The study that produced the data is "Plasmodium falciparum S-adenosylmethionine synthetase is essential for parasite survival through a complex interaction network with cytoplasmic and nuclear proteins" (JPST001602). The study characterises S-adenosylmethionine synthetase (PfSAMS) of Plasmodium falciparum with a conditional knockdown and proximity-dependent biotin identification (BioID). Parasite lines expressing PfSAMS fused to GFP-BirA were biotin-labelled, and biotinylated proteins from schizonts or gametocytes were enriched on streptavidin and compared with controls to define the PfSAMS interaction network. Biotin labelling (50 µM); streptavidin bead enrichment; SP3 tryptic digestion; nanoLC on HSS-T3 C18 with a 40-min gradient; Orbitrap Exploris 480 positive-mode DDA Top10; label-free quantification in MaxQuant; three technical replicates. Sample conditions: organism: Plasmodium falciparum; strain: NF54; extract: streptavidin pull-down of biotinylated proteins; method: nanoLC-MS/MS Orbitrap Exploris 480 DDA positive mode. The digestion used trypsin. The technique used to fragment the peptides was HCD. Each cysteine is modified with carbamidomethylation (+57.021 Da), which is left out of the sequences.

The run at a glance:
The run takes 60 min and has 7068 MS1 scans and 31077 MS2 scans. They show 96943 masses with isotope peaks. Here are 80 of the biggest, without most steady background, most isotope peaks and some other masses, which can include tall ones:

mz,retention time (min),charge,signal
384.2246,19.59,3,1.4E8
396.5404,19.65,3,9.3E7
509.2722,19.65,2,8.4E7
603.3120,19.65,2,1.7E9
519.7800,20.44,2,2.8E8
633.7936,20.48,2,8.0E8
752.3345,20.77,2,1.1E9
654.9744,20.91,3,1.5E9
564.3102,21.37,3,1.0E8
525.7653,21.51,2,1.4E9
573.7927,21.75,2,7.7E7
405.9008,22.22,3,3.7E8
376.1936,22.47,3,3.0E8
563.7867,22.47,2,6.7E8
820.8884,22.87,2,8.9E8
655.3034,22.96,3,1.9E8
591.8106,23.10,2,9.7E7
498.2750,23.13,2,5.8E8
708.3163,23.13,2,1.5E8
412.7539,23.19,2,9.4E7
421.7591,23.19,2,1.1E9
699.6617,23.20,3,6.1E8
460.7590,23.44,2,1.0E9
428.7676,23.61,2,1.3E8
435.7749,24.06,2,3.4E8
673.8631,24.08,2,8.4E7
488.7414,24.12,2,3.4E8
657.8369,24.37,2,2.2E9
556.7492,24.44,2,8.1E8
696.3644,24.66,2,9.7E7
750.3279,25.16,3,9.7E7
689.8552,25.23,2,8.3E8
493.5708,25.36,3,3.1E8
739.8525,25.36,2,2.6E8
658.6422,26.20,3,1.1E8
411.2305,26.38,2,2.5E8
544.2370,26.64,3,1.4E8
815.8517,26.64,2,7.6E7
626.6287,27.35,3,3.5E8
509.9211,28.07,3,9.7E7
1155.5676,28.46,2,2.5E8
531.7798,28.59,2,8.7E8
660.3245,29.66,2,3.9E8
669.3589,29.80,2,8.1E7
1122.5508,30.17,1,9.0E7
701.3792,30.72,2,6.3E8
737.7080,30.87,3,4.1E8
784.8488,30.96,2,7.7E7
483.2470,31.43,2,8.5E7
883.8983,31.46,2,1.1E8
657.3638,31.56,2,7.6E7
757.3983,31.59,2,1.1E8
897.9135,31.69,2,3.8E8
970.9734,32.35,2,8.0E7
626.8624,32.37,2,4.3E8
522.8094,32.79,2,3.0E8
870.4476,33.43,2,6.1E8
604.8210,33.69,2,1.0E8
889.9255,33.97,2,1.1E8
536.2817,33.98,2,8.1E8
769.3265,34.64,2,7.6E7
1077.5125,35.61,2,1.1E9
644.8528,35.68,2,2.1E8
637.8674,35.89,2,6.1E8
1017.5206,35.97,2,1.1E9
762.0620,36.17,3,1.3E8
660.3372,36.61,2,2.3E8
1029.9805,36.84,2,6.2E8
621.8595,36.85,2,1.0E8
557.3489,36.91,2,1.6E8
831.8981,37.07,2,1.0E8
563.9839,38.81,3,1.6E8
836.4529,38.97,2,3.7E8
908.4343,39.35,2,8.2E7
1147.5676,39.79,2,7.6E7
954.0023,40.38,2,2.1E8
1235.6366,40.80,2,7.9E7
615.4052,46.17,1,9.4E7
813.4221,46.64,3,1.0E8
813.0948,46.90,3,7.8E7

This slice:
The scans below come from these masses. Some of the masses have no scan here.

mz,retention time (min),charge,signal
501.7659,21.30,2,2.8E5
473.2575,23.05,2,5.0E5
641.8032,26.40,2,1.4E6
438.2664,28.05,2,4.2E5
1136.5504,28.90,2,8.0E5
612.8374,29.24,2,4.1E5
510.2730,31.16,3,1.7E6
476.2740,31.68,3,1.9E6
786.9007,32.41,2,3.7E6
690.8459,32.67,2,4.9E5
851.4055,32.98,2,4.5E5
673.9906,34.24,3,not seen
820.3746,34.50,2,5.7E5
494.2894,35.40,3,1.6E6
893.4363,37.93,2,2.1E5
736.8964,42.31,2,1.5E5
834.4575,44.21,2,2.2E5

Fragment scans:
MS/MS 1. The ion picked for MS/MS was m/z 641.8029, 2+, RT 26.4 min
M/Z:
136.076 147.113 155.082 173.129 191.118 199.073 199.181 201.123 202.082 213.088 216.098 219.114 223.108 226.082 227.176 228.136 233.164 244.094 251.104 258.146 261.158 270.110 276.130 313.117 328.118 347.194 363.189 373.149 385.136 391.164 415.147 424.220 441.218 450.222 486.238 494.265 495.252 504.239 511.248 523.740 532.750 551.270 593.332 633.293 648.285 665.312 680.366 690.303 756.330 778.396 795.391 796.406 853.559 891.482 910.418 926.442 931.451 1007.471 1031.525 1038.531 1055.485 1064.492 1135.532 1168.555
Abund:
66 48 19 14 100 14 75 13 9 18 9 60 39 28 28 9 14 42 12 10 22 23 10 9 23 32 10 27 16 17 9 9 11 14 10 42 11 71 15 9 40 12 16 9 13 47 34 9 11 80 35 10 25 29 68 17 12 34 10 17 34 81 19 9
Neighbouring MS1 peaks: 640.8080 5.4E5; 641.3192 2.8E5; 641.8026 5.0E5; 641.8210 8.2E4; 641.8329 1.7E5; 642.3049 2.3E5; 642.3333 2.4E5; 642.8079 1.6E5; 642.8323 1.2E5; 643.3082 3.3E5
Interpretation: FAGPDDSVFAEK
Confidence in the match: 99%
Fragment annotation:
191.118: a2
1064.492: y10
504.239: y9^2
910.418: y8
219.114: b2
147.113: y1
494.265: y4
532.750: y10^2
795.391: y7
1007.471: y9
680.366: y6
347.194: y3
270.110: internal GPD
1135.532: y11
155.082: internal GP
213.088: internal PD
385.136: internal GPDD
593.332: y5
258.146: y2-H2O
523.740: y10-H2O^2
415.147: internal PDDS
633.293: p-NH3^2

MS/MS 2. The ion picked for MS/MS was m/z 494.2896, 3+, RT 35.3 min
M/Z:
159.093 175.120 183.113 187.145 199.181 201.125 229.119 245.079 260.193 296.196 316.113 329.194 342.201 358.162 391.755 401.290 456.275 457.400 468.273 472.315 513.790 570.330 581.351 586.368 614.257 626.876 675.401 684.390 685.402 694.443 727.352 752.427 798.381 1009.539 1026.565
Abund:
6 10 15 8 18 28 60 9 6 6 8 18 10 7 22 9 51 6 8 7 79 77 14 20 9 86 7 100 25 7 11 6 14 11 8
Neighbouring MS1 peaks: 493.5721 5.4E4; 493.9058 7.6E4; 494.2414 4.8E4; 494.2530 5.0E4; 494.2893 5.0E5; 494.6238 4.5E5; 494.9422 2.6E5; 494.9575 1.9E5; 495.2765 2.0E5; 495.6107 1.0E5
Interpretation: IDILDEALLRPGR
Confidence in the match: 50%
Alternatives: IDLIDEALLRPGR [50%]
The sequence fits with Ile and with Leu.
Fragment annotation (best match):
684.390: y12^2
626.876: y11^2
513.790: y9^2
570.330: y10^2
229.119: b2
456.275: y8^2
201.125: a2
391.755: y7^2
329.194: y3
581.351: y5-NH3
1009.539: y9-NH3
342.201: b3
175.120: y1
245.079: internal DE
316.113: internal DEA
468.273: y4-NH3
1026.565: y9
358.162: internal LDE
694.443: y6-NH3

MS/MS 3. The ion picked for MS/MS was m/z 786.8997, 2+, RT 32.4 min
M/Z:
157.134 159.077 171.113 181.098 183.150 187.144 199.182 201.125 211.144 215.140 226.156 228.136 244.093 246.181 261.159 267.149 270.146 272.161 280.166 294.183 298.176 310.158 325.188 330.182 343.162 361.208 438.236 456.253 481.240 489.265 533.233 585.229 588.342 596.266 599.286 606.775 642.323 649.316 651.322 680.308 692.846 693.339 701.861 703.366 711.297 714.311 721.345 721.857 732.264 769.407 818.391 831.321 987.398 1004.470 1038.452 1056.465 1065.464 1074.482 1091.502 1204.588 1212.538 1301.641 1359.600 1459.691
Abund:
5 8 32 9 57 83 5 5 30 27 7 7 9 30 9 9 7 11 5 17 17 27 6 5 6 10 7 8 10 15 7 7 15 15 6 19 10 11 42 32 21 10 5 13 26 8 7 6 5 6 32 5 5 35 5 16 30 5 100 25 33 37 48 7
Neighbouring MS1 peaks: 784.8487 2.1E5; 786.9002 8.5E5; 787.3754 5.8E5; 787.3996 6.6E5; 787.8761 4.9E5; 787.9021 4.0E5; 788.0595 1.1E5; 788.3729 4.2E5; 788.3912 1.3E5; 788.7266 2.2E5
Interpretation: IGTPLSWDDVQDVK
Confidence in the match: 99%
Fragment annotation:
1091.502: y9
183.150: internal PL-CO
651.322: y11^2
1301.641: y11
1004.470: y8
818.391: y7
171.113: b2
246.181: y2
211.144: internal PL
1204.588: y10
692.846: y12-H2O^2
298.176: internal PLS
588.342: y5
489.265: y4
703.366: y6
272.161: b3
642.323: y11-H2O^2
361.208: y3
693.339: y12-NH3^2
244.093: internal QD
714.311: internal PLSWDD
159.077: internal GT
228.136: internal VQ
343.162: internal DVQ
599.286: internal PLSWD
1074.482: y9-NH3
201.125: internal LS
280.166: internal PLS-H2O

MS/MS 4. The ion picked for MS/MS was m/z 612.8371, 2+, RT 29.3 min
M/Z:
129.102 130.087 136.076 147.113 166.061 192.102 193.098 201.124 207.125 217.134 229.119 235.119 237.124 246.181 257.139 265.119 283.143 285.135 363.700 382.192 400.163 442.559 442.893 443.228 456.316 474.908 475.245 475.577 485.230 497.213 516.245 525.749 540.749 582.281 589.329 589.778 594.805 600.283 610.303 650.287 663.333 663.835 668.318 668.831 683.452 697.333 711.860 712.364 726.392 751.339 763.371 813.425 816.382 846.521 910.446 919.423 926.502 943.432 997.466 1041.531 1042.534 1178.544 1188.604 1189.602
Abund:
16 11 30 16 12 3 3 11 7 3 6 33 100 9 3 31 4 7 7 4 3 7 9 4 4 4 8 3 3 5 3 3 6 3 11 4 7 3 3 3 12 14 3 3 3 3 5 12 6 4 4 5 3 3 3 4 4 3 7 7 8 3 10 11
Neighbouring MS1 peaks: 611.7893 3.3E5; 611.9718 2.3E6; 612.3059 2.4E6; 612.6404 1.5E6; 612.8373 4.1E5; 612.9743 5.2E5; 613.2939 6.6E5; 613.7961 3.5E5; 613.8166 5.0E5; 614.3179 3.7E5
Interpretation: QSYYLNPIVK
Confidence in the match: 90%
Fragment annotation:
136.076: immonium Y
147.113: y1
129.102: y1-H2O
130.087: y1-NH3
246.181: y2
751.339: b6-H2O
456.316: y4
683.452: y6
846.521: y7

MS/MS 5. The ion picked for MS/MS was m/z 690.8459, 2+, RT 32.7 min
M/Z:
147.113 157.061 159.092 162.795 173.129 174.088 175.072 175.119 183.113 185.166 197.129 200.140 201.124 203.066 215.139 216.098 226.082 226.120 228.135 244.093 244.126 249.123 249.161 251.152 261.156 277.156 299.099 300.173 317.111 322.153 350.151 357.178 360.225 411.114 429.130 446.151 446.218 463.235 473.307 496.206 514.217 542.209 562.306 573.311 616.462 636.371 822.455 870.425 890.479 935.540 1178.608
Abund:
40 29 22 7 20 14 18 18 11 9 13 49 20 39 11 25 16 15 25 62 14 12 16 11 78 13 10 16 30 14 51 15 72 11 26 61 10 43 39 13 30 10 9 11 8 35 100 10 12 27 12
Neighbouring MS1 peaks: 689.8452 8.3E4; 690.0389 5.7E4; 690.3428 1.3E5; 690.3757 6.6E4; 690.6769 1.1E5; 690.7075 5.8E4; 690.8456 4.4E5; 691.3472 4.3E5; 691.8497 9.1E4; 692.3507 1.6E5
Interpretation: SDNEIWYIVNK
Confidence in the match: 99%
Fragment annotation:
822.455: y6
261.156: y2
360.225: y3
244.093: internal NE
446.151: b4
350.151: internal WY
463.235: internal IWY
147.113: y1
473.307: y4
203.066: b2
636.371: y5
317.111: b3
935.540: y7
429.130: b4-NH3
216.098: internal NE-CO
159.092: immonium W
175.072: a2
249.161: internal YI-CO
300.173: internal IW
226.082: internal NE-H2O
357.178: internal NEI
244.126: y2-NH3
322.153: internal WY-CO
277.156: internal YI
1178.608: y9
299.099: b3-H2O
542.209: b5-NH3
562.306: internal WYIV

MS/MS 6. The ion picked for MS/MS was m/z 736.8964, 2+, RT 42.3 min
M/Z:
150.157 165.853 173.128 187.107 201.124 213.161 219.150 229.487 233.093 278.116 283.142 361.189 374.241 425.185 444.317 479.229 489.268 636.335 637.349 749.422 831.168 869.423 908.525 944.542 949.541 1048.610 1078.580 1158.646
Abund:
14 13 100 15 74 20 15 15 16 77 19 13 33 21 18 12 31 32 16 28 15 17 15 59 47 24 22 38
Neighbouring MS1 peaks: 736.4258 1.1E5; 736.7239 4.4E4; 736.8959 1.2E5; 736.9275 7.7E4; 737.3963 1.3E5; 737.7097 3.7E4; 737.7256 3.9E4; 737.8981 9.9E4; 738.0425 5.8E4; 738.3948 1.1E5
Interpretation: YNFVTVLFN[+0.9840]NLK
Confidence in the match: 95%
Fragment annotation:
278.116: b2
949.541: y8
374.241: y3
636.335: y5
489.268: y4
749.422: y6
1048.610: y9
425.185: b3
361.189: internal NFV

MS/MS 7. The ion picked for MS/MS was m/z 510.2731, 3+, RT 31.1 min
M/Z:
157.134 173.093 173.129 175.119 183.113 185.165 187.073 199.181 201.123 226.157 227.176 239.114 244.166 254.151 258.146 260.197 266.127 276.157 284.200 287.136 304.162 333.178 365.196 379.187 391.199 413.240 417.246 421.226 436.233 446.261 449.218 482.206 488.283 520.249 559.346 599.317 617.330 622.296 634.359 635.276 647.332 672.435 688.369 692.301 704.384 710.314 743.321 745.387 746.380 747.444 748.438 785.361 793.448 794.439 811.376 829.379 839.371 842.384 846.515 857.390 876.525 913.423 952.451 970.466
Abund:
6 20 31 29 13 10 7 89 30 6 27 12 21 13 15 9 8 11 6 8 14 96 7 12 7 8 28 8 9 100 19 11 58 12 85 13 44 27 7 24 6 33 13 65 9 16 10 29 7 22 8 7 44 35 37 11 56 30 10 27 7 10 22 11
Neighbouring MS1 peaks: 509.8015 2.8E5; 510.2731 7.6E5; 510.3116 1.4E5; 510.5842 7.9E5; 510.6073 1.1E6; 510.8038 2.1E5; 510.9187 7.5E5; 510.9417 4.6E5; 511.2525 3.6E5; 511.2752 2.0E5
Interpretation: EVTHADGFLLIGEK
Confidence in the match: 99%
Fragment annotation:
446.261: y4
333.178: y3
199.181: internal LL-CO
559.346: y5
692.301: b7-H2O
839.371: b8-H2O
672.435: y6
201.123: a2
857.390: b8
227.176: internal LL
635.276: b6-H2O
952.451: b9-H2O
449.218: b4-H2O
710.314: b7
258.146: y2-H2O
520.249: b5-H2O
239.114: internal TH
970.466: b9
276.157: y2
413.240: internal LIGE
876.525: y8
187.073: internal AD
284.200: internal LIG

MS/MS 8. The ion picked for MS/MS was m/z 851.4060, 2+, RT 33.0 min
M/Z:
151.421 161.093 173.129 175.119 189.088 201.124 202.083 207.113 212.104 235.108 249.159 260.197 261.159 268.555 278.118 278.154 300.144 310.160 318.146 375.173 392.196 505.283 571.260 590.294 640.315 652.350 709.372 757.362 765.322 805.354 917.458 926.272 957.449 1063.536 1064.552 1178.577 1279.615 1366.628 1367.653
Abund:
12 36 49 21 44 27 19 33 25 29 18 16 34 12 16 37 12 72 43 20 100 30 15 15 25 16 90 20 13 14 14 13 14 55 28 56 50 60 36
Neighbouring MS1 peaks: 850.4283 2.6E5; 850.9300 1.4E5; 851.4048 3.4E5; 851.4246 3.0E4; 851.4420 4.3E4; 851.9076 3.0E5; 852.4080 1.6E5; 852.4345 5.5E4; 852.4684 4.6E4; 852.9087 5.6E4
Interpretation: TSFSTDK[+226.0776]GFINMK
Confidence in the match: 90%
Fragment annotation:
392.196: y3
709.372: y6
1366.628: y10
1178.577: y8
1063.536: y7
1279.615: y9
189.088: b2
318.146: b3-H2O
278.154: y2
161.093: a2
261.159: internal FI
207.113: internal SF-CO
505.283: y4
235.108: internal SF
640.315: y9^2
375.173: y3-NH3
757.362: y11^2
652.350: y5
571.260: internal TDK[+226.0776]

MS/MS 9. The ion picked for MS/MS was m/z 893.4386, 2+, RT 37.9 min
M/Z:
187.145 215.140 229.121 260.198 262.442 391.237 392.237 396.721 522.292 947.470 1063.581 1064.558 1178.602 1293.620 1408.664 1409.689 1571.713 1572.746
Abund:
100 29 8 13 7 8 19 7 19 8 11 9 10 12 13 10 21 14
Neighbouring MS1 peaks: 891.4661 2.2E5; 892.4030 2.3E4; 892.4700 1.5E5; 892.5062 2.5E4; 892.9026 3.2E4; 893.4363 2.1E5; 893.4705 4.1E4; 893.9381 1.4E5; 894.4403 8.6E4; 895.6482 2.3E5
Interpretation: TIYDN[+0.9840]DNNSLIDFIK
Confidence in the match: 85%
Fragment annotation:
187.145: a2
215.140: b2
1571.713: y13
522.292: y4
260.198: y2
1408.664: y12
1293.620: y11
1063.581: y9
1178.602: y10
229.121: internal ID

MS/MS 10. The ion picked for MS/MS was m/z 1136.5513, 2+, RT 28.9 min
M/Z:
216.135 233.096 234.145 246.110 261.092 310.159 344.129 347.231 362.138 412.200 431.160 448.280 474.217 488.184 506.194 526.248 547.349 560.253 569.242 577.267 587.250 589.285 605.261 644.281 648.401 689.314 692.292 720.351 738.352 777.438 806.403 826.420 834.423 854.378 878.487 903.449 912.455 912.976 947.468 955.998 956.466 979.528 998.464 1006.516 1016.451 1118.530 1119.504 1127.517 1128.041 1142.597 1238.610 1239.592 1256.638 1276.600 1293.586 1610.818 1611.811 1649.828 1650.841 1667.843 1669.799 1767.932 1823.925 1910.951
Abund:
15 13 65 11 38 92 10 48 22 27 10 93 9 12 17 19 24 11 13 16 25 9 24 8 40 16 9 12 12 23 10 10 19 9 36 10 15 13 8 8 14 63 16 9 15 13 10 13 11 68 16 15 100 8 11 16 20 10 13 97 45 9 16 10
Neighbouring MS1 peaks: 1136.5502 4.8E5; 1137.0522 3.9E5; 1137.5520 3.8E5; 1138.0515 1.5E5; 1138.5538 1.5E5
Interpretation: METSGVGK[+226.0776]NYTTETVTLSK
Confidence in the match: 90%
Fragment annotation:
1256.638: y11
1667.843: y13
448.280: y4
1142.597: y10
234.145: y2
979.528: y9
347.231: y3
648.401: y6
261.092: b2
878.487: y8
412.200: internal GK[+226.0776]
587.250: b6-H2O
605.261: b6
547.349: y5
777.438: y7
362.138: b3
1611.811: y12+i
834.423: y13^2
526.248: internal GK[+226.0776]N
506.194: b5
1823.925: y15
1610.818: y12
577.267: a6
689.314: internal GK[+226.0776]NY
216.135: y2-H2O
1016.451: b8
912.455: y15^2
1650.841: y13-H2O+i
233.096: a2
488.184: b5-H2O
1293.586: b10
246.110: internal TSG
1128.041: p-NH3^2
903.449: y15-H2O^2
1910.951: y16
344.129: b3-H2O
431.160: b4-H2O
1649.828: y13-H2O
1006.516: y17^2
854.378: b14-H2O^2
947.468: y16-NH3^2
955.998: y16^2
644.281: b7-H2O

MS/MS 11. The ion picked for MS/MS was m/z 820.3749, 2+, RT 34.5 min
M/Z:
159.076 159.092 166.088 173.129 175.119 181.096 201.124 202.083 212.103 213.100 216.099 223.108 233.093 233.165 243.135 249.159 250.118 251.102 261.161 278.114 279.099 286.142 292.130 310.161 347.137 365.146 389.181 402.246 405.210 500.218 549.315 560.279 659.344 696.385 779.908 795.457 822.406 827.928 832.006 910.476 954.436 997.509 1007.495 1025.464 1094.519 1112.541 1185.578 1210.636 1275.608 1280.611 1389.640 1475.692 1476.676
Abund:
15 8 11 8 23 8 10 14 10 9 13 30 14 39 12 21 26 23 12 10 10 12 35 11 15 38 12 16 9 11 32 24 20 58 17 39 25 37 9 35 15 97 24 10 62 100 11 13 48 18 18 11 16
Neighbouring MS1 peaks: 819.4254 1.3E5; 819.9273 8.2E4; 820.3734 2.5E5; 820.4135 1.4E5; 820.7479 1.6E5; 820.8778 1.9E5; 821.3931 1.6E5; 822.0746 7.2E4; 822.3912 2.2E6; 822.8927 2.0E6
Interpretation: YSNYDSDVFFNIR
Confidence in the match: 99%
Fragment annotation:
1112.541: y9
997.509: y8
1094.519: y9-H2O
696.385: y5
1275.608: y10
795.457: y6
365.146: b3
910.476: y7
549.315: y4
223.108: a2
250.118: internal NY-CO
175.119: y1
251.102: b2
1389.640: y11
402.246: y3
1476.676: y12
347.137: b3-H2O
202.083: internal SN
233.093: b2-H2O
279.099: internal YD
278.114: internal NY

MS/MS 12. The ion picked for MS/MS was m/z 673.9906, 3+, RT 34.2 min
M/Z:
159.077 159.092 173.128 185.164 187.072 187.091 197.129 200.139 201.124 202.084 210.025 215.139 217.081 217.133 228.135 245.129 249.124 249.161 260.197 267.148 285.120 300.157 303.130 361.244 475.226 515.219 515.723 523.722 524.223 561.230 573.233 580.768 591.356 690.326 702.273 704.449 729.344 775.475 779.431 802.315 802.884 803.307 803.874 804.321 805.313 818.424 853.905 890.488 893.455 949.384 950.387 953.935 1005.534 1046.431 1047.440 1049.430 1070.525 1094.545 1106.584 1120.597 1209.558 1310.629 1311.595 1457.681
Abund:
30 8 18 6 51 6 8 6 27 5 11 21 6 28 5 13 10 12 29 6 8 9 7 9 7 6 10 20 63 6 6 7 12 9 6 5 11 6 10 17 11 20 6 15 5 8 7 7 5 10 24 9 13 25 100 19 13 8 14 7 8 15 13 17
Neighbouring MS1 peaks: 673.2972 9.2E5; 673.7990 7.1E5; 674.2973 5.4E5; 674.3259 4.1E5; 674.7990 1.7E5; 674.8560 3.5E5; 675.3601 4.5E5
Interpretation: ISNTFFTDFEKGEEDLK
Confidence in the match: 99%
Fragment annotation:
260.197: y2
201.124: b2
173.128: a2
1457.681: y12
1310.629: y11
729.344: y12^2
802.884: y13^2
690.326: y6
953.935: y16^2
1209.558: y10
1094.545: y9
818.424: y7

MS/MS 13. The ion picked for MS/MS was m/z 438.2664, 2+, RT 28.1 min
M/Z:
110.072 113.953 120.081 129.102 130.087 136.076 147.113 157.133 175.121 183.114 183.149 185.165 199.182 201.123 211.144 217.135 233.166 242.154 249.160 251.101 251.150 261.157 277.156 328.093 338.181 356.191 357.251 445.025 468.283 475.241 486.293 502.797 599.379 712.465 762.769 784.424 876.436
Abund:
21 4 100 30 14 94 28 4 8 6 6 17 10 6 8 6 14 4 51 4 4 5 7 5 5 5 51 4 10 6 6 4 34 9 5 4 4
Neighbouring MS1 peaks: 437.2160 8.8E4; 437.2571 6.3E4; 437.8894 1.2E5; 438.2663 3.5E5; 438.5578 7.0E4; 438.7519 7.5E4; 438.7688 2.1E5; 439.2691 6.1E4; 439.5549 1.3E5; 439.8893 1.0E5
Interpretation: YIIEPLK
Confidence in the match: 98%
Fragment annotation:
136.076: immonium Y
249.160: a2
357.251: y3
599.379: y5
129.102: y1-H2O
147.113: y1
130.087: y1-NH3
468.283: y4-H2O
712.465: y6
211.144: internal PL
277.156: b2
183.149: internal PL-CO
486.293: y4

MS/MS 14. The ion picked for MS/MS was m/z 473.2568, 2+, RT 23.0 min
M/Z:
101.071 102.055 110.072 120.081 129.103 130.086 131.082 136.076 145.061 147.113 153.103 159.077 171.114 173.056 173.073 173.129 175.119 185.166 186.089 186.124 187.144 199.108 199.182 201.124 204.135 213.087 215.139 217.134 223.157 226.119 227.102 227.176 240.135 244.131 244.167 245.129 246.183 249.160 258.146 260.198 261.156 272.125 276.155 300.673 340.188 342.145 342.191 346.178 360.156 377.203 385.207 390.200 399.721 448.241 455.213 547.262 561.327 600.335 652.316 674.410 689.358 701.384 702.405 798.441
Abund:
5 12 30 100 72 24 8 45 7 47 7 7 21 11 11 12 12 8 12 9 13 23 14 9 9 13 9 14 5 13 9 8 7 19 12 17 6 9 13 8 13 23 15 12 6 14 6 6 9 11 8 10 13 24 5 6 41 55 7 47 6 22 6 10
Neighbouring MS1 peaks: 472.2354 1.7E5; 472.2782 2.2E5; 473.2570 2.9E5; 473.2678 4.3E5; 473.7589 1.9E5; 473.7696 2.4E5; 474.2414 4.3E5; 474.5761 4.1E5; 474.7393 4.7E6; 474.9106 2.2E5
Interpretation: FPTPIENK
Confidence in the match: 99%
Fragment annotation:
120.081: immonium F
129.103: y1-H2O
600.335: y5
147.113: y1
130.086: y1-NH3
701.384: y6
244.131: y2-NH3
245.129: b2
217.134: a2
399.721: y7^2
261.156: y2
102.055: immonium E
300.673: y5^2
390.200: y3
798.441: y7
342.191: y6-H2O^2
346.178: b3
340.188: internal PIE

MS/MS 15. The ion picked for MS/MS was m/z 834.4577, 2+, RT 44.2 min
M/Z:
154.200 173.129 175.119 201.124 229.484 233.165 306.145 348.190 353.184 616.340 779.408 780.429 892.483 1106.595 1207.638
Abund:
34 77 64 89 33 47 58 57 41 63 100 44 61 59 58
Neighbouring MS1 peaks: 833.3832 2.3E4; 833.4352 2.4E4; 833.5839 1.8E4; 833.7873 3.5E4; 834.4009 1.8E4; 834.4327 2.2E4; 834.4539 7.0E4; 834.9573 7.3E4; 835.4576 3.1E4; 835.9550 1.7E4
Interpretation: SIFLTDVIYGIGVDR
Confidence in the match: 99%
Fragment annotation:
779.408: y7
201.124: b2
173.129: a2
175.119: y1
616.340: y6
892.483: y8
1106.595: y10
1207.638: y11
348.190: b3

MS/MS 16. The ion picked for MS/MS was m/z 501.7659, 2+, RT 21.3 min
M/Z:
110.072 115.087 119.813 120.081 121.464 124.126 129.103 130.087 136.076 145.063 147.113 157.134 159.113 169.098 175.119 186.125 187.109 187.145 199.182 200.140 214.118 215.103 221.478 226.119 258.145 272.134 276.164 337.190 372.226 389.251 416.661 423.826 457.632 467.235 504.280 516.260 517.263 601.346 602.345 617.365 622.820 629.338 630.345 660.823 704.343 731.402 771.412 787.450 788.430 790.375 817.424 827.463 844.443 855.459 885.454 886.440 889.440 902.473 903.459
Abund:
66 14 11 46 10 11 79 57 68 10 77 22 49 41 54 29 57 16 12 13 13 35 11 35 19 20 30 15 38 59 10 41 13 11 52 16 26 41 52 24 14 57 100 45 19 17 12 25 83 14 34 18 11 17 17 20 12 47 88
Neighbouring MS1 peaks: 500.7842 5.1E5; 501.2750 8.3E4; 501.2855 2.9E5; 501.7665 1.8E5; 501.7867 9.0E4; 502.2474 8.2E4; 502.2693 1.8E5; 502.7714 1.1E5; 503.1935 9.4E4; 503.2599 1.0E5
Interpretation: VDGNLN[+0.9840]LTR
Confidence in the match: 99%
Fragment annotation:
903.459: y8
788.430: y7
389.251: y3
187.109: a2
175.119: y1
504.280: y4
372.226: y3-NH3
215.103: b2
276.164: y2
617.365: y5
886.440: y8-NH3
885.454: y8-H2O
731.402: y6
771.412: y7-NH3

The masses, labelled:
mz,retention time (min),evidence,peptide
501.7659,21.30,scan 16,VDGNLN[+0.9840]LTR
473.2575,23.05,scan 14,FPTPIENK
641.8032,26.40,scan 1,FAGPDDSVFAEK
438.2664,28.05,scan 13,YIIEPLK
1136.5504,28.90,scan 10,METSGVGK[+226.0776]NYTTETVTLSK
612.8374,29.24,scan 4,QSYYLNPIVK
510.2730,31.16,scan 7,EVTHADGFLLIGEK
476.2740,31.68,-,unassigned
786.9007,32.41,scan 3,IGTPLSWDDVQDVK
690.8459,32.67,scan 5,SDNEIWYIVNK
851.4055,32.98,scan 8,TSFSTDK[+226.0776]GFINMK
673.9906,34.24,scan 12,ISNTFFTDFEKGEEDLK
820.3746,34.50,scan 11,YSNYDSDVFFNIR
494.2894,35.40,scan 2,IDILDEALLRPGR (I or L uncertain)
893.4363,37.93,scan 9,TIYDN[+0.9840]DNNSLIDFIK
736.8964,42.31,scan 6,YNFVTVLFN[+0.9840]NLK
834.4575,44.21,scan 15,SIFLTDVIYGIGVDR